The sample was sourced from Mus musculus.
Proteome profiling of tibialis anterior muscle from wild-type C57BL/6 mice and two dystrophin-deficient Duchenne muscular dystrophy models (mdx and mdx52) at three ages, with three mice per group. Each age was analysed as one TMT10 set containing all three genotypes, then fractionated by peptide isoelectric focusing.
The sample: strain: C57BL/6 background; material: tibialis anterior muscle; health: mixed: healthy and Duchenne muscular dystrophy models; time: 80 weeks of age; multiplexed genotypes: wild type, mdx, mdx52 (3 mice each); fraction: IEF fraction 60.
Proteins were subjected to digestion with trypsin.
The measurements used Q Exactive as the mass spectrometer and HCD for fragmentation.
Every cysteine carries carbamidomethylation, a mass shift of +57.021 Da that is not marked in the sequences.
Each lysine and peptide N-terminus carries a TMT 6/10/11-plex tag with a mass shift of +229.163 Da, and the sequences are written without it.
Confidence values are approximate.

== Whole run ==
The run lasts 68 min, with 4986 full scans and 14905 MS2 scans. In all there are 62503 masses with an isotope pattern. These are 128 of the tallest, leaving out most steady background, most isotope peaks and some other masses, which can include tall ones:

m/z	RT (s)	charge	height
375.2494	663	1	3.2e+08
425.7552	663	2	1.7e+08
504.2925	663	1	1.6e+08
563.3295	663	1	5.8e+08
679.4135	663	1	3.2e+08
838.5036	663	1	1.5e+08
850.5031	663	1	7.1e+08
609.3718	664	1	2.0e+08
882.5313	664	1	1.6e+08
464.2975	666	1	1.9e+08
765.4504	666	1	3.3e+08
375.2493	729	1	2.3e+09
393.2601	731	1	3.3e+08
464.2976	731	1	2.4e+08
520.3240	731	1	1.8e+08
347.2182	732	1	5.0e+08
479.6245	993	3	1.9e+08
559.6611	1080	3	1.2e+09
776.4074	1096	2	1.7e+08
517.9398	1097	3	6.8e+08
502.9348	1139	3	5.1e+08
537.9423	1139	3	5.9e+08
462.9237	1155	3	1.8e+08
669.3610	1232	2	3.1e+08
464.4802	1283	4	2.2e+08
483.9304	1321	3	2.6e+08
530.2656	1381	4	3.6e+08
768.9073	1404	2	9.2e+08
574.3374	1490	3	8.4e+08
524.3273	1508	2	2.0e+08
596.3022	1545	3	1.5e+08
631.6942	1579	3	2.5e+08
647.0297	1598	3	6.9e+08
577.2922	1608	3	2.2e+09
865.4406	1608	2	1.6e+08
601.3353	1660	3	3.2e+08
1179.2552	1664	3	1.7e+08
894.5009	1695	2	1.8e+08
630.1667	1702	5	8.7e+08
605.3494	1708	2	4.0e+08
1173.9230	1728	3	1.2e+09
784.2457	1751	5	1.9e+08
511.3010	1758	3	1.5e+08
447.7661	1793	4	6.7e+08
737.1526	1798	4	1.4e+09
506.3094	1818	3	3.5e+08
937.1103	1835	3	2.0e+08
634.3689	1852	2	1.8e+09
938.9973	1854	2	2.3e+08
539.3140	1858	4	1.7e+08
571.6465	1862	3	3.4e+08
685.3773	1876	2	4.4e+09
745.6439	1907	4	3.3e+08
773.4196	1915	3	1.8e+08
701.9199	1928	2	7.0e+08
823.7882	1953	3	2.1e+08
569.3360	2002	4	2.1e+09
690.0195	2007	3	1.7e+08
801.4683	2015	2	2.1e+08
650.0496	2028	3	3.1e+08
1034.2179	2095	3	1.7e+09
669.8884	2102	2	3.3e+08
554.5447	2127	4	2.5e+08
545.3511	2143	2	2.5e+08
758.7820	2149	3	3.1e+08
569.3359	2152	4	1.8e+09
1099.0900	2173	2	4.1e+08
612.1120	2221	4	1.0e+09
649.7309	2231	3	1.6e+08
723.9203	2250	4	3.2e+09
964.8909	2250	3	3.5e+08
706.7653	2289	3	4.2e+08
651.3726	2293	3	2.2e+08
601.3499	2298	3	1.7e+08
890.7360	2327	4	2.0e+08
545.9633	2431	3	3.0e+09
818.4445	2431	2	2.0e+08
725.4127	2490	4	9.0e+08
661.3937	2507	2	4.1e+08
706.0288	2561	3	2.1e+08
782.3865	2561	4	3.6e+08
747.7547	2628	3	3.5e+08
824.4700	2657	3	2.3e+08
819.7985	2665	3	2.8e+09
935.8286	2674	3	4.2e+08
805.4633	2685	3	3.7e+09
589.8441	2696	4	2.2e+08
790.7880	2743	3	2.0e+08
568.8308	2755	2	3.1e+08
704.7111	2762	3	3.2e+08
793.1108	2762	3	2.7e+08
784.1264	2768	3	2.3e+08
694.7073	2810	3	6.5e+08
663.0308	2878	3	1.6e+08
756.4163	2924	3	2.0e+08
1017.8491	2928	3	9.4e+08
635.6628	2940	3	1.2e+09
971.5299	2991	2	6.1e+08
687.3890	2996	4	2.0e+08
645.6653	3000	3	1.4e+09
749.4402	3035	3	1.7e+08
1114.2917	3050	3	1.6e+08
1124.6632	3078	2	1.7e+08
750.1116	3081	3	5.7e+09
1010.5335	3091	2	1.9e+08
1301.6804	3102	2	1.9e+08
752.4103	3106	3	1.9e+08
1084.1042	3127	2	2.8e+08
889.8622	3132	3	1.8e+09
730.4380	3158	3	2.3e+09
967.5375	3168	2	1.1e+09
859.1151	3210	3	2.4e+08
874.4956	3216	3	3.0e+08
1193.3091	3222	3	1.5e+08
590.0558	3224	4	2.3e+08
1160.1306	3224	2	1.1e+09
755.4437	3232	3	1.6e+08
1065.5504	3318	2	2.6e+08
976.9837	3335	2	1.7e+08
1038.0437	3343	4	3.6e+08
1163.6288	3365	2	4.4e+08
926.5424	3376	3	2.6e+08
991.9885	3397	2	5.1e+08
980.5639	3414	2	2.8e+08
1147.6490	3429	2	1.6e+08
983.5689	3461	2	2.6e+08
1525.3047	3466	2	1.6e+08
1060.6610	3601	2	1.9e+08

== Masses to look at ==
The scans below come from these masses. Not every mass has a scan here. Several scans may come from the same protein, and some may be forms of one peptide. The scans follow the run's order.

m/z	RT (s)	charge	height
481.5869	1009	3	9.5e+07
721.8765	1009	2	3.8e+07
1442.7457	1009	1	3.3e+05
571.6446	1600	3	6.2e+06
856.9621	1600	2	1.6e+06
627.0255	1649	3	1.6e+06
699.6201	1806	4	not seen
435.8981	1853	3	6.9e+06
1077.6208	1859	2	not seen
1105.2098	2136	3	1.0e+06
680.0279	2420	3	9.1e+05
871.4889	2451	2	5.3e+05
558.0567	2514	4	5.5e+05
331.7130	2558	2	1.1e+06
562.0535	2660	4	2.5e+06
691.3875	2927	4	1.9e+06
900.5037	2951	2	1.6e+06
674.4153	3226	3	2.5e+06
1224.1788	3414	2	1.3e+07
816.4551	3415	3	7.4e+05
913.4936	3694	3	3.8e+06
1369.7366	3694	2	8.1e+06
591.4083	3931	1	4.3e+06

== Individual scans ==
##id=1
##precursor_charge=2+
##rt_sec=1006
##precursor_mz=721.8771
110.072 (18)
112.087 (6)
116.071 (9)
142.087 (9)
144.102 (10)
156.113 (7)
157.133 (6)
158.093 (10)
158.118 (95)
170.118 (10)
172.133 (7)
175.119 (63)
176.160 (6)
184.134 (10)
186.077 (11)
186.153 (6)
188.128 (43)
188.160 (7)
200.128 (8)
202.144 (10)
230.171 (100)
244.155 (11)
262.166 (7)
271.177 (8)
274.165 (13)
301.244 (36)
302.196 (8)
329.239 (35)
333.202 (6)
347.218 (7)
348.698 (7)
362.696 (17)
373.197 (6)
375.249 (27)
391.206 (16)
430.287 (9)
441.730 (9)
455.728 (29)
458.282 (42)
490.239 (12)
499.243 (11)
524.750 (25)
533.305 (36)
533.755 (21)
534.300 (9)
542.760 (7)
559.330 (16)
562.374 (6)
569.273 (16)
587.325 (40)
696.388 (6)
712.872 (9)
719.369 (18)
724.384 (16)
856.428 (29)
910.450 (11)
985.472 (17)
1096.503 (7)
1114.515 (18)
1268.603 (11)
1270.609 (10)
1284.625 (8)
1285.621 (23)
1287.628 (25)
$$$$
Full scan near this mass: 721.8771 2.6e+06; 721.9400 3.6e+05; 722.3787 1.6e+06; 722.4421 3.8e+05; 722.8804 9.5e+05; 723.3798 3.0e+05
Best match: VEEHGESSALR, 0.99
What each peak is:
110.072  imm H
112.087  imm R-NH3
158.093  y1-NH3
175.119  y1
230.171  intact tag
271.177  y2-NH3
301.244  a1
329.239  b1
391.206  b5++
430.287  a2
455.728  b6++
458.282  b2
490.239  b7-H2O++
499.243  b7++
533.305  y5
533.755  b8-H2O++
542.760  b8++
559.330  a3
569.273  b9-H2O++
587.325  b3
696.388  a4
712.872  parent-H2O++
719.369  y7
724.384  b4
856.428  y8
910.450  b6
985.472  y9
1096.503  y10-H2O
1114.515  y10

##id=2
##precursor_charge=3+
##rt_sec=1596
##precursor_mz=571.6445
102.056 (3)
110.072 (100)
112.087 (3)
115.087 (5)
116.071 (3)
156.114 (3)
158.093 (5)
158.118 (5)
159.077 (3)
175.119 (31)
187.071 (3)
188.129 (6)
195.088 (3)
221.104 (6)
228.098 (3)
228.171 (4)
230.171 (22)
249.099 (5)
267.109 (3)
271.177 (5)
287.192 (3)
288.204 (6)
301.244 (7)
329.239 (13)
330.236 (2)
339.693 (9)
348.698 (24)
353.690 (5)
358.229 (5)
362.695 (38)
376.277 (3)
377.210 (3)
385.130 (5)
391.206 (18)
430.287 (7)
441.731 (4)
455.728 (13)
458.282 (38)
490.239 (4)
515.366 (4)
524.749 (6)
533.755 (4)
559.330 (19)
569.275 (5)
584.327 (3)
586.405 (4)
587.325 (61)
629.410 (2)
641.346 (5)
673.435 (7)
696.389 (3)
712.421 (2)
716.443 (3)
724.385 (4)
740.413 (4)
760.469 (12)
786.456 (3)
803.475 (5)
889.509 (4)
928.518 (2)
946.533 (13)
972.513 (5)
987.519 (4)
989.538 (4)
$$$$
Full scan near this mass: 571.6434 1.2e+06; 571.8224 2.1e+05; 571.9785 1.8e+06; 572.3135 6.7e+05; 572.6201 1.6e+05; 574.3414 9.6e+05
Compared with scan 1, this peptide measures about 270.17 Da heavier. Recurring here: scan 1's b1, b2, b3, b4, b5++, b6++ and y1. Moved by the same mass: that scan's y5 to 803.475 (y7 here), y7 to 989.538 (y9 here).
Best match: VEEHGESSALR[Deamidated]IR, 0.90
What each peak is:
102.056  imm E
110.072  imm H
112.087  imm R-NH3
158.093  y1-NH3
159.077  int. SA
175.119  y1
187.071  int. GE
195.088  int. HG
230.171  intact tag
249.099  int. EH-H2O
267.109  int. EH
271.177  y2-NH3
288.204  y2
301.244  a1
329.239  b1
353.690  b4-H2O++
362.695  b4++
391.206  b5++
430.287  a2
455.728  b6++
458.282  b2
490.239  b7-H2O++
533.755  b8-H2O++
559.330  a3
569.275  b9-H2O++
587.325  b3
629.410  y5
696.389  a4
716.443  y6
724.385  b4
786.456  y7-NH3
803.475  y7
972.513  y9-NH3
989.538  y9

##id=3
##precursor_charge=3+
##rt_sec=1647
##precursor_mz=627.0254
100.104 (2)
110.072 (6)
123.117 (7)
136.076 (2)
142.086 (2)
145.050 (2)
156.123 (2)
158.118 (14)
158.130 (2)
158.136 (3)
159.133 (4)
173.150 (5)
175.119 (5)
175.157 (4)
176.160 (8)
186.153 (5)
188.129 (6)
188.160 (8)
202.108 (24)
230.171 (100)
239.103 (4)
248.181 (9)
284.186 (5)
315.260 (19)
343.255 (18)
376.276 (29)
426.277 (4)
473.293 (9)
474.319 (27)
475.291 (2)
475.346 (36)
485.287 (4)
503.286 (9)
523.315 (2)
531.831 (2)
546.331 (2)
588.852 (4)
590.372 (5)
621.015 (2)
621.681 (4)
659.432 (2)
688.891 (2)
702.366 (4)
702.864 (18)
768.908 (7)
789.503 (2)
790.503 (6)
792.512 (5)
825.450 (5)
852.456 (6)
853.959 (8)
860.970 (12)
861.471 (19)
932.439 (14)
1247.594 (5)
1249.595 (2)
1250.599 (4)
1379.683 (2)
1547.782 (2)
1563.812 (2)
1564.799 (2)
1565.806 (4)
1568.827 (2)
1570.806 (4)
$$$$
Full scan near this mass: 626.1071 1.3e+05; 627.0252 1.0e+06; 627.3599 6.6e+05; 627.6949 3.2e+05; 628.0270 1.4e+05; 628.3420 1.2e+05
Best match: ICAENDKDVK, 0.99
What each peak is:
230.171  intact tag
315.260  a1
343.255  b1
376.276  y1
474.319  y4++
475.291  a2
475.346  y2
503.286  b2
523.315  y5-NH3++
531.831  y5++
546.331  a3
588.852  y6++
590.372  y3
621.015  parent-H2O+++
688.891  y8++
702.366  int. NDKD
702.864  b8++
768.908  y9++
932.439  b6

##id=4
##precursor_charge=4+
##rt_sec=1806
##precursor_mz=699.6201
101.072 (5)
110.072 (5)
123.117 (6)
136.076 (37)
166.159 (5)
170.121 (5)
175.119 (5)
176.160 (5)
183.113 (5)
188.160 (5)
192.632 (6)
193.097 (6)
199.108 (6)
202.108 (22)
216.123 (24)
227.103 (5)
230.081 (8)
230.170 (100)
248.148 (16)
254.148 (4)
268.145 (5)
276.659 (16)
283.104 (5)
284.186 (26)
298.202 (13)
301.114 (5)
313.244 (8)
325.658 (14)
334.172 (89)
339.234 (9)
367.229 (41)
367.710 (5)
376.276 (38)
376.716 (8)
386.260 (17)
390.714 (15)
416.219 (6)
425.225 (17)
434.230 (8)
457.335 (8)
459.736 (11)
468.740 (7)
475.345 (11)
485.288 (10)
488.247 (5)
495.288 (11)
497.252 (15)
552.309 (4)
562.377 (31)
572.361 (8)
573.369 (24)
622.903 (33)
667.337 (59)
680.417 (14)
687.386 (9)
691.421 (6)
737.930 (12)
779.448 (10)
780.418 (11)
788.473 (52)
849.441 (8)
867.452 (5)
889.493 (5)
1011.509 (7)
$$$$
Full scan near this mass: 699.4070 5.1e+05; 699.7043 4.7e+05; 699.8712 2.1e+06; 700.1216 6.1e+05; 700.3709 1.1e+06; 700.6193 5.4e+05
Best match: HQGDLSSGYM[Oxidation]DDVKPESVK, 0.99
What each peak is:
101.072  imm Q
110.072  imm H
136.076  imm Y
199.108  int. PE-CO
227.103  int. PE
230.170  intact tag
248.148  b2++
268.145  b3-NH3++
276.659  b3++
301.114  int. QGD
325.658  b4-NH3++
334.172  b4++
339.234  a1
367.229  b1
376.276  y1
390.714  b5++
425.225  b6-H2O++
434.230  b6++
457.335  y2-H2O
468.740  b7-H2O++
475.345  y2
495.288  b2
497.252  b8-H2O++
552.309  b3
562.377  y3
572.361  int. DVK
573.369  y6++
622.903  y7++
667.337  b4
680.417  y8++
687.386  int. DDVK
691.421  y4
737.930  y9++
780.418  b5
788.473  y5
849.441  b6-H2O
867.452  b6
1011.509  b8

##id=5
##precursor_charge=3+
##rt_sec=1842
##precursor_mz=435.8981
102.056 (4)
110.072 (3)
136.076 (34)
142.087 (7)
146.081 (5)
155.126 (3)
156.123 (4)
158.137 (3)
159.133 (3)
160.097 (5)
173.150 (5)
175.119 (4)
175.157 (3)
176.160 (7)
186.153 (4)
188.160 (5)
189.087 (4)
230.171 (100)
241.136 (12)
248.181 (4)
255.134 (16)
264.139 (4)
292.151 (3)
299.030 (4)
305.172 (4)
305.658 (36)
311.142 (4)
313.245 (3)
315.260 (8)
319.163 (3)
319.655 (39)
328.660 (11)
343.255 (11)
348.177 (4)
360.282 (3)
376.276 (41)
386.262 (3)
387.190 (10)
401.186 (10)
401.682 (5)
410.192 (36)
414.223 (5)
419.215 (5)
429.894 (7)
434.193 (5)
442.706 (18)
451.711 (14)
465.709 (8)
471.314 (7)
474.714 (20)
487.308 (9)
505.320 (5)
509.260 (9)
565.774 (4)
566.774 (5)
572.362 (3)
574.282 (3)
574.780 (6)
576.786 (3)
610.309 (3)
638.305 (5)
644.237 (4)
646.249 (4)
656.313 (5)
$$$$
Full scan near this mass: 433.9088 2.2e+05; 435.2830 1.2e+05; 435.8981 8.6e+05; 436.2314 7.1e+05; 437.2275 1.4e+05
Best match: AIADYEK and a calcium ion in place of two protons (+37.947 Da), position not fixed by the fragments, 0.45
What each peak is:
102.056  imm E
136.076  imm Y
230.171  intact tag
376.276  y1
429.894  parent-H2O+++
487.308  y2-H2O
505.320  y2
610.309  a4
638.305  b4

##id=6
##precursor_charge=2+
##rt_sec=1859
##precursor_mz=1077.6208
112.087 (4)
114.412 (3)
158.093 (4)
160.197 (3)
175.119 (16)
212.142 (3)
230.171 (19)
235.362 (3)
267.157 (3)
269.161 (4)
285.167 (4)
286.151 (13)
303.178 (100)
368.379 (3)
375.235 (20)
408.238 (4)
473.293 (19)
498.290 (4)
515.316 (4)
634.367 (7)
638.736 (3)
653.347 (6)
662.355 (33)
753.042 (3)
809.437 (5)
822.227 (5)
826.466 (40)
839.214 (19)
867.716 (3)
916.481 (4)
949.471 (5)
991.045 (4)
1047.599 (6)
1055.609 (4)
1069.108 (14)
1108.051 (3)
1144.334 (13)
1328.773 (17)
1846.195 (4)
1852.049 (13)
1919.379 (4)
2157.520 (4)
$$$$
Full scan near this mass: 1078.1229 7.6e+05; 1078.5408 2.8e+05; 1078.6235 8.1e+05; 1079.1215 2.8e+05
Best match: ERPVDITKPLEDQR, 0.90
What each peak is:
112.087  imm R-NH3
158.093  y1-NH3
175.119  y1
230.171  intact tag
285.167  y2-H2O
286.151  y2-NH3
303.178  y2
498.290  b2-NH3
515.316  b2
809.437  b5-NH3
826.466  b5
1069.108  parent-NH3++
1328.773  y9
1852.049  b12

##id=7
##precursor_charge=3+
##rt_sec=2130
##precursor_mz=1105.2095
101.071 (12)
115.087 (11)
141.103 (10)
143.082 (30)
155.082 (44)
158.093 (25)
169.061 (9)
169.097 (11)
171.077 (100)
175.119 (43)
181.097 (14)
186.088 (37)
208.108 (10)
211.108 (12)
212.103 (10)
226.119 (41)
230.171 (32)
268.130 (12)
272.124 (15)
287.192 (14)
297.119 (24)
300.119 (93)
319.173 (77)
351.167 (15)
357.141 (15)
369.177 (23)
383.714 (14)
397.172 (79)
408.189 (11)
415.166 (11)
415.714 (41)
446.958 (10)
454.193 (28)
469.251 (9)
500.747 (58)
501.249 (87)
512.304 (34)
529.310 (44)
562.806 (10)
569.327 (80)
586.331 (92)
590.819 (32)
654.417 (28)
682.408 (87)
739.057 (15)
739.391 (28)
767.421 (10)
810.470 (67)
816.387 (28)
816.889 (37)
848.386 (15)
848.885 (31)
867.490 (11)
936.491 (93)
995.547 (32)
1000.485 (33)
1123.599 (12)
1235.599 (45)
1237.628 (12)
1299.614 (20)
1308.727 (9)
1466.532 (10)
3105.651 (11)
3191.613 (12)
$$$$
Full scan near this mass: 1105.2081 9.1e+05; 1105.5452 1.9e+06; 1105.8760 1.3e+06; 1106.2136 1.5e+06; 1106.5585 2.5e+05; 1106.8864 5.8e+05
Best match: GPQGLQGQQGGVGPAGPP[Oxidation]GEP[Oxidation]GEP[Oxidation]GPM[Oxidation]GPIGSR, 0.55 / GPQGLQGQQGGVGPAGPP[Oxidation]GEP[Oxidation]GEP[Oxidation]GP[Oxidation]MGPIGSR, 0.10
Positional isomers that this scan does not fully resolve.
What each peak is, taking the likeliest candidate:
101.071  imm Q
158.093  y1-NH3
175.119  y1
226.119  int. GPA
230.171  intact tag
268.130  int. GPP[Oxidation]
287.192  b1
300.119  int. P[Oxidation]GE
319.173  y3
357.141  int. GEP[Oxidation]G
383.714  y8-CH4SO++
397.172  int. PP[Oxidation]GE
415.166  int. P[Oxidation]GPM[Oxidation]
415.714  y8++
500.747  y10++
512.304  b3
529.310  y5
569.327  b4
586.331  y6
654.417  a5
682.408  b5
810.470  b6
816.387  y17-CH4SO++
816.889  y17-CH4SO++ M+1
848.386  y17++
867.490  b7
936.491  y10-CH4SO
995.547  b8
1000.485  y10
1123.599  b9
1235.599  y13-CH4SO

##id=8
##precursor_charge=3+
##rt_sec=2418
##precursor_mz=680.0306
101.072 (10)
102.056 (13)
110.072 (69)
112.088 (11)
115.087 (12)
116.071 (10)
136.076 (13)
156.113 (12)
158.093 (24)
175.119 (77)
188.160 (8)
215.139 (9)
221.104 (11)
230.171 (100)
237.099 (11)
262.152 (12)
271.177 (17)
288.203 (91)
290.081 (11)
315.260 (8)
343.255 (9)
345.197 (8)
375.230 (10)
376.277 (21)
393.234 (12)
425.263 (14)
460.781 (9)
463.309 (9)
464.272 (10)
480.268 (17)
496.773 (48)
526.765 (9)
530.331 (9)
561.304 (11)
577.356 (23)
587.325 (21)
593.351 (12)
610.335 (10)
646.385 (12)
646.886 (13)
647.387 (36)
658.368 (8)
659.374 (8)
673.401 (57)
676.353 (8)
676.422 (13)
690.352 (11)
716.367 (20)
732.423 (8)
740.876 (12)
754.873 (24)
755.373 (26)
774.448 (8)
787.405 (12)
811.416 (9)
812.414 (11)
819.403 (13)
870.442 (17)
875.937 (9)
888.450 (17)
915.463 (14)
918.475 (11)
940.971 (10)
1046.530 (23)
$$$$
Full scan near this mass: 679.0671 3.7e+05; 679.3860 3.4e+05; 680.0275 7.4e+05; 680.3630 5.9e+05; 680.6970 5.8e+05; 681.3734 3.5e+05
Best match: YSLRQDGAVCELEIR, 0.90
What each peak is:
101.072  imm Q
102.056  imm E
112.088  imm R-NH3
136.076  imm Y
158.093  y1-NH3
175.119  y1
230.171  intact tag
271.177  y2-NH3
288.203  y2
375.230  b4++
393.234  b1
480.268  b2
496.773  b6++
530.331  y4
593.351  b3
610.335  b9++
659.374  y5
690.352  b10++
732.423  b4-NH3
754.873  b11++
755.373  b11++ M+1
811.416  b12++
819.403  y6
875.937  b13++
918.475  y7
1046.530  y9

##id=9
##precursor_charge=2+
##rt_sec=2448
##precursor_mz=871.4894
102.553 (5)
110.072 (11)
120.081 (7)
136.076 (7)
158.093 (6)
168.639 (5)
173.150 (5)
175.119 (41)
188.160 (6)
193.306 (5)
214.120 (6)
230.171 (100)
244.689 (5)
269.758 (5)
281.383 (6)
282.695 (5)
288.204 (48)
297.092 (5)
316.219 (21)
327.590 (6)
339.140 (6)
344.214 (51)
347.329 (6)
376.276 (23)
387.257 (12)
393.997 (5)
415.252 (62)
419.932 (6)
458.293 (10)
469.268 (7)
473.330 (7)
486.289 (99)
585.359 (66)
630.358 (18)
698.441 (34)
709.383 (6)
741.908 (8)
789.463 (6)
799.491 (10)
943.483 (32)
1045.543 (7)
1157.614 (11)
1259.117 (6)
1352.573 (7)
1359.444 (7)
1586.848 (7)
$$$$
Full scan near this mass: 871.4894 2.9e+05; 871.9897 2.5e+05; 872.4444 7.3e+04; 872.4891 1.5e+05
Best match: NAAVLTPSENVEIR, 0.99
What each peak is:
158.093  y1-NH3
175.119  y1
214.120  int. NV
230.171  intact tag
288.204  y2
316.219  a1
344.214  b1
387.257  a2
415.252  b2
458.293  a3
486.289  b3
585.359  b4
630.358  y5
698.441  b5
799.491  b6
943.483  y8
1157.614  y10

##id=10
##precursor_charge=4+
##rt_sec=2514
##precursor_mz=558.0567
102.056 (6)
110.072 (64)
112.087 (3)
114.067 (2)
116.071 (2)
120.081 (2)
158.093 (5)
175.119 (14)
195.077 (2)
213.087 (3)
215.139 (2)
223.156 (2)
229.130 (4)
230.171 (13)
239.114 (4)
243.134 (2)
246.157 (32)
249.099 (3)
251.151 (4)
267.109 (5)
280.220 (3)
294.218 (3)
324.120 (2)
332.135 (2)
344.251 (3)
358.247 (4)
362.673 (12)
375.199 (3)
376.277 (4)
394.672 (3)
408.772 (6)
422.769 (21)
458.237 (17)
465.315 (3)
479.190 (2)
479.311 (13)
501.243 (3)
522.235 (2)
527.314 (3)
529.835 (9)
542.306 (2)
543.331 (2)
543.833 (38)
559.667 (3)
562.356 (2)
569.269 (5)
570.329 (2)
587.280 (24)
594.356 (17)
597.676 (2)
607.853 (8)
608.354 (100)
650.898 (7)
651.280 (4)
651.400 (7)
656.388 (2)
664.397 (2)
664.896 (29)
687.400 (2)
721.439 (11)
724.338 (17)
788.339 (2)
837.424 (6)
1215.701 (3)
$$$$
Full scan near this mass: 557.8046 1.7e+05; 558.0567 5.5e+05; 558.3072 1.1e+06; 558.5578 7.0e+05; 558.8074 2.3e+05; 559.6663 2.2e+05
Best match: KQELEEILHEM[Oxidation]EAR, 0.99
What each peak is:
102.056  imm E
110.072  imm H
112.087  imm R-NH3
158.093  y1-NH3
175.119  y1
215.139  int. EL-CO
223.156  int. LH-CO
229.130  y2-NH3
230.171  intact tag
239.114  int. HE-CO
243.134  int. EL
246.157  y2
249.099  int. HE-H2O
251.151  int. LH
267.109  int. HE
294.218  b1++
358.247  b2++
362.673  y6-CH4SO++
375.199  y3
394.672  y6++
422.769  b3++
458.237  y4-CH4SO
479.311  b4++
522.235  y4
543.833  b5++
587.280  y5-CH4SO
608.354  b6++
651.280  y5
656.388  b7-NH3++
664.896  b7++
721.439  b8++
724.338  y6-CH4SO
788.339  y6
837.424  y7-CH4SO
1215.701  b6

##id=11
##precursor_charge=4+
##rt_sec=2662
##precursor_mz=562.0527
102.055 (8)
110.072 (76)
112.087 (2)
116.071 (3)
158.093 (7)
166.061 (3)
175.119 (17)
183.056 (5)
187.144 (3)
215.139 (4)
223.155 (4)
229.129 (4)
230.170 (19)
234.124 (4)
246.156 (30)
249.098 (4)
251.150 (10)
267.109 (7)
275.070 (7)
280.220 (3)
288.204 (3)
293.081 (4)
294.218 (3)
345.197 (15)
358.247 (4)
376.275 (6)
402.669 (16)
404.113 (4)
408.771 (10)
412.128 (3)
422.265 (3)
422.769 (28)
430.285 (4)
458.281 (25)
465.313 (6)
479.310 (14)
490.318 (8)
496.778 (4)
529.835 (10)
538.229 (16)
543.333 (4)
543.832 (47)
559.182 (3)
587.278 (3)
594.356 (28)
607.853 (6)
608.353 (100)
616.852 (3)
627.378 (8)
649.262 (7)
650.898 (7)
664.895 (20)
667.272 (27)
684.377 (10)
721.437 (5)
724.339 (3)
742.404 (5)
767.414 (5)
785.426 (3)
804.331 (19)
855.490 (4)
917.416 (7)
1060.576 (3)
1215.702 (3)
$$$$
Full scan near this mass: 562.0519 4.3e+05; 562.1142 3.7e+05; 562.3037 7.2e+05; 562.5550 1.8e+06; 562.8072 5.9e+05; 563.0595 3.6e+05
Relative to scan 10, the neutral mass is about 15.98 Da heavier. Recurring here: that scan's b4++, b5++, b6, b6++, b7++, b8++, y1 and y2. Moved by the same mass, divided by the ion's charge: that scan's y4 to 538.229, y5 to 667.272, y6 to 804.331, y6++ to 402.669.
Best match: KQELEEILHEM[Dioxidation]EAR, 0.85
What each peak is:
102.055  imm E
110.072  imm H
112.087  imm R-NH3
158.093  y1-NH3
175.119  y1
223.155  int. LH-CO
229.129  y2-NH3
230.170  intact tag
246.156  y2
249.098  int. HE-H2O
251.150  int. LH
267.109  int. HE
275.070  int. EM[Dioxidation]-H2O
293.081  int. EM[Dioxidation]
294.218  b1++
358.247  b2++
402.669  y6++
422.769  b3++
479.310  b4++
538.229  y4
543.832  b5++
559.182  int. HEM[Dioxidation]E
608.353  b6++
649.262  y5-H2O
664.895  b7++
667.272  y5
721.437  b8++
804.331  y6
917.416  y7
1215.702  b6

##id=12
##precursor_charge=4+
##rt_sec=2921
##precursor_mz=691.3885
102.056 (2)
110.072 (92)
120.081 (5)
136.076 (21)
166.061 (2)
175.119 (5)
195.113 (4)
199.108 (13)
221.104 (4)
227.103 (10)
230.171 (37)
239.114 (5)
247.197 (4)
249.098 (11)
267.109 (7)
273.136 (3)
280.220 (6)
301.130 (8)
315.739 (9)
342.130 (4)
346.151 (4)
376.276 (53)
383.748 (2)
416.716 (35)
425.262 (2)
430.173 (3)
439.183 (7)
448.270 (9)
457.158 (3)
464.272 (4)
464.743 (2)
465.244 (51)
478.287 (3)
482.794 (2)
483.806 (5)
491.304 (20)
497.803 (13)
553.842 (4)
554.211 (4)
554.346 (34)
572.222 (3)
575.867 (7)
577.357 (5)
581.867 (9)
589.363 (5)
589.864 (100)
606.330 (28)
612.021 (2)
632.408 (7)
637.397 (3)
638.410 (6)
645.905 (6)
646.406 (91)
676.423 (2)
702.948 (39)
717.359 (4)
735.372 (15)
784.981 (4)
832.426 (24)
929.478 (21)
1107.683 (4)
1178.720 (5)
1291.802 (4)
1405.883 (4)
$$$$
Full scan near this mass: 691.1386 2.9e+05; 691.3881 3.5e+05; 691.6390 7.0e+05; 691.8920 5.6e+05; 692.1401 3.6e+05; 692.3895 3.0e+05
Best match: not identified

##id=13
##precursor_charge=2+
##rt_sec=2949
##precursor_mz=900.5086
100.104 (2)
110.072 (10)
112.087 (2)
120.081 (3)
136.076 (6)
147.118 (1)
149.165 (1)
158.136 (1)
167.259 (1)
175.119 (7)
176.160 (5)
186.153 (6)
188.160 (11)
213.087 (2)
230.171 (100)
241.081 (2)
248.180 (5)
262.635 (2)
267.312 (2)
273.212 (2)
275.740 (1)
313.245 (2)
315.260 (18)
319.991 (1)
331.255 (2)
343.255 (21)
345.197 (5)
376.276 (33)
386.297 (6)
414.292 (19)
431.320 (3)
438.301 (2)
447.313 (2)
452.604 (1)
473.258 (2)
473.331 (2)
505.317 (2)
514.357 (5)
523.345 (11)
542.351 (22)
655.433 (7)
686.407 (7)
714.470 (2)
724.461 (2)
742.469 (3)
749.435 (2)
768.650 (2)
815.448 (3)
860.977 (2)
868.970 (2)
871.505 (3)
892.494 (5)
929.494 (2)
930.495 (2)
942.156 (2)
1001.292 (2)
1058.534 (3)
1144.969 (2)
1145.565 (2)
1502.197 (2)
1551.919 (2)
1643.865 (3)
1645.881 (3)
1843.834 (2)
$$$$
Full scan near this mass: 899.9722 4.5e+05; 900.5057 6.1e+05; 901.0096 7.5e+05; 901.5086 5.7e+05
Best match: LAQLSENEYFK, 0.90
What each peak is:
120.081  imm F
136.076  imm Y
230.171  intact tag
315.260  a1
343.255  b1
376.276  y1
386.297  a2
414.292  b2
514.357  a3
523.345  y2
542.351  b3
655.433  b4
686.407  y3
714.470  a5
724.461  b5-H2O
742.469  b5
815.448  y4
871.505  b6
929.494  y5
930.495  y5 M+1
1058.534  y6
1145.565  y7

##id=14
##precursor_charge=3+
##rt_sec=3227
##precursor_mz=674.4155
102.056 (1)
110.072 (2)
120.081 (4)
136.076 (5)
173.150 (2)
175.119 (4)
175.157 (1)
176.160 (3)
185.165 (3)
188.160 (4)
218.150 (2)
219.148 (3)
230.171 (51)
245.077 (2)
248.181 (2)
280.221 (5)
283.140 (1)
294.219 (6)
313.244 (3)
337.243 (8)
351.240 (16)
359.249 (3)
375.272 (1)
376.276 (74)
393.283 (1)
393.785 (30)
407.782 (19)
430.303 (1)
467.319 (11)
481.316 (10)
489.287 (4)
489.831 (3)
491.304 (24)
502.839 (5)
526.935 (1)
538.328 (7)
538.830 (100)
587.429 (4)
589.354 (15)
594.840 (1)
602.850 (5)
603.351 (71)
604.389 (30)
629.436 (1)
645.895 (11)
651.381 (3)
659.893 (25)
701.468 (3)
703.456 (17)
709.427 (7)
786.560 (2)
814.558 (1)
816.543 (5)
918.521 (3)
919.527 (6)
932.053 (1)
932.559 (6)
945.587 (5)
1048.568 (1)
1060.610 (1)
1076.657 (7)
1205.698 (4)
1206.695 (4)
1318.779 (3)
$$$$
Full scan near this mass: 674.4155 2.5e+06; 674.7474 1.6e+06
Best match: KNLFDELVLDK, 0.99
What each peak is:
102.056  imm E
120.081  imm F
230.171  intact tag
245.077  int. DE
294.219  b1++
351.240  b2++
359.249  y1-NH3
376.276  y1
407.782  b3++
481.316  b4++
491.304  y2
538.830  b5++
587.429  b1
594.840  b6-NH3++
603.351  b6++
604.389  y3
651.381  b7-NH3++
659.893  b7++
701.468  b2
703.456  y4
709.427  b8++
786.560  a3
814.558  b3
816.543  y5
945.587  y6
1060.610  y7
1076.657  b5
1205.698  b6
1206.695  b6 M+1
1318.779  b7

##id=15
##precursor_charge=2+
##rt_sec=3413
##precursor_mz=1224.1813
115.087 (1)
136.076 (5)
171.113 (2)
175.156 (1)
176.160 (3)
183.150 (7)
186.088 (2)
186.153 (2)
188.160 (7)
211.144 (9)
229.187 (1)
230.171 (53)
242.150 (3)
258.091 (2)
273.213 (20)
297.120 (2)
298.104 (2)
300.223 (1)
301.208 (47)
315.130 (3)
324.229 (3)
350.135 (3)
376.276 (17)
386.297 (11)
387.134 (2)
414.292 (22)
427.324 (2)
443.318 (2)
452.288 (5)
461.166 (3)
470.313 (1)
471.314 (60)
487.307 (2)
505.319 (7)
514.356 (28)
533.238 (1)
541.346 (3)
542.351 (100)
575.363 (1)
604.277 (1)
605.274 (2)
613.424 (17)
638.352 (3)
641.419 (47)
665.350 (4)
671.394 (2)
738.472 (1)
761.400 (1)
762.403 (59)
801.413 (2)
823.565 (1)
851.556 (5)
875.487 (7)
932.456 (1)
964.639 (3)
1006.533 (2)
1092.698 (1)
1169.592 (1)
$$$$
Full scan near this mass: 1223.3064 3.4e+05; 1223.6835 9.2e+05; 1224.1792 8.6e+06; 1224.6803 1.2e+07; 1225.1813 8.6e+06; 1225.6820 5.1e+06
Best match: AIGAVPLIQGEYMIPCEK, 0.99
What each peak is:
136.076  imm Y
171.113  int. IG
183.150  int. PL-CO
186.088  int. QG
211.144  int. PL
230.171  intact tag
242.150  int. IQ
258.091  int. PC
273.213  a1
297.120  int. QGE-H2O
301.208  b1
315.130  int. QGE
324.229  int. PLI
350.135  int. GEY
376.276  y1
386.297  a2
387.134  int. PCE
414.292  b2
443.318  a3
452.288  int. PLIQ
471.314  b3
487.307  y2-H2O
505.319  y2
514.356  a4
542.351  b4
613.424  a5
638.352  int. PLIQGE
641.419  b5
665.350  y3
738.472  b6
762.403  y4
823.565  a7
851.556  b7
875.487  y5
964.639  b8
1006.533  y6
1092.698  b9
1169.592  y7

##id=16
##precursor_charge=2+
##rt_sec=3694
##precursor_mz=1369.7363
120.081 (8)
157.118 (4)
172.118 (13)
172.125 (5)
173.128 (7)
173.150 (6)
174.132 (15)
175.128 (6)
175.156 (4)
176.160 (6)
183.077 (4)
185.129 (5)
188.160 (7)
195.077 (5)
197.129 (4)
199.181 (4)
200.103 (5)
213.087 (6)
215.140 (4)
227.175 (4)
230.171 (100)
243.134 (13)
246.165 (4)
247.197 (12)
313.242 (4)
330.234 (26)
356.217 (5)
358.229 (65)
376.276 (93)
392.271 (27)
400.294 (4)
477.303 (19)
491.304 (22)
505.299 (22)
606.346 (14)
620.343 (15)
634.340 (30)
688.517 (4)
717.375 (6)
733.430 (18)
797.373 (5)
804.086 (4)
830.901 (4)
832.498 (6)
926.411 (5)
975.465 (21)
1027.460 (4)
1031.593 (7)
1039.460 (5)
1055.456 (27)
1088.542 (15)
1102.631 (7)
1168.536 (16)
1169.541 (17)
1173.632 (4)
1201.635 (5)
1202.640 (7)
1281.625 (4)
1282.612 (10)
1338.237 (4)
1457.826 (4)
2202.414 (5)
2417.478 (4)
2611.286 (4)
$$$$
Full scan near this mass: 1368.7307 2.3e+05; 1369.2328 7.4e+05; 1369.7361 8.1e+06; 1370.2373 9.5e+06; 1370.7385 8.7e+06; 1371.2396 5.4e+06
Best match: QFEM[Dioxidation]EELILELAAQVLEDK, 0.90
What each peak is:
120.081  imm F
185.129  int. LA
199.181  int. LI-CO
200.103  int. AQ
215.140  int. EL-CO
227.175  int. LI
230.171  intact tag
243.134  int. EL
330.234  a1
356.217  int. ELI
358.229  b1
376.276  y1
477.303  a2
491.304  y2
505.299  b2
606.346  a3
620.343  y3
634.340  b3
733.430  y4
797.373  b4
832.498  y5
926.411  b5
1027.460  a6
1031.593  y7
1055.456  b6
1102.631  y8
1168.536  b7
1169.541  b7 M+1
1281.625  b8

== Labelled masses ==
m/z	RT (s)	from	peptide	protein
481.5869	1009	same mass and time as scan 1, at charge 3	VEEHGESSALR	Obscn
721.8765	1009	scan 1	VEEHGESSALR	Obscn
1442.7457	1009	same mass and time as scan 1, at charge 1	VEEHGESSALR	Obscn
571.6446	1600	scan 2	VEEHGESSALR[Deamidated]IR	Obscn
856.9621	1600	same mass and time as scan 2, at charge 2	VEEHGESSALR[Deamidated]IR	Obscn
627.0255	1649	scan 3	ICAENDKDVK	Cblb (or a close relative)
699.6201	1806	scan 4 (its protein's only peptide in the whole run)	HQGDLSSGYM[Oxidation]DDVKPESVK	Trafd1 (rests on one peptide)
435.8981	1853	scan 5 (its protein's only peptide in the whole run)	AIADYEK, carrying a calcium ion in place of two protons (+37.947 Da) at an undetermined site (only a guess)	Ncf1, if the peptide is right (rests on one peptide)
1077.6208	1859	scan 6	ERPVDITKPLEDQR	Obscn
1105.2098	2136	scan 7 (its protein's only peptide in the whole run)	GPQGLQGQQGGVGPAGPP[Oxidation]GEP[Oxidation]GEP[Oxidation]GPM[Oxidation]GPIGSR (uncertain)	Col5a2, if the peptide is right (rests on one peptide)
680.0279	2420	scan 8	YSLRQDGAVCELEIR	Obscn
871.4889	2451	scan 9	NAAVLTPSENVEIR	Obscn
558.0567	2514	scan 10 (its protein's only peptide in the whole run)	KQELEEILHEM[Oxidation]EAR	Myh11 (rests on one peptide)
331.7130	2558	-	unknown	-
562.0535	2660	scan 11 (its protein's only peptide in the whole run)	KQELEEILHEM[Dioxidation]EAR	Myh11 (rests on one peptide)
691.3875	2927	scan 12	unknown	-
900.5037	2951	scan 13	LAQLSENEYFK	Cblb
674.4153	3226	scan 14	KNLFDELVLDK	Mug1
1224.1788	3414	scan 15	AIGAVPLIQGEYMIPCEK	Ctsd
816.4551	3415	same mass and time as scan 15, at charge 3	AIGAVPLIQGEYMIPCEK	Ctsd
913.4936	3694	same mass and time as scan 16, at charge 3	QFEM[Dioxidation]EELILELAAQVLEDK	Casq1
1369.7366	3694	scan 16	QFEM[Dioxidation]EELILELAAQVLEDK	Casq1
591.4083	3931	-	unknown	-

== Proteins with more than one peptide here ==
- Scans 1, 2, 6, 8 and 9: 5 peptides of Obscurin (Obscn, A2AAJ9). These scans cover residues 159-171, 2456-2469, 3256-3269 and 4791-4805 of its 8886 residues.
- Scans 3 and 13: 2 peptides of E3 ubiquitin-protein ligase CBL-B (Cblb, Q3TTA7). These scans cover residues 98-108 and 375-384 of its 982 residues. 1 of the peptides could also come from a close relative.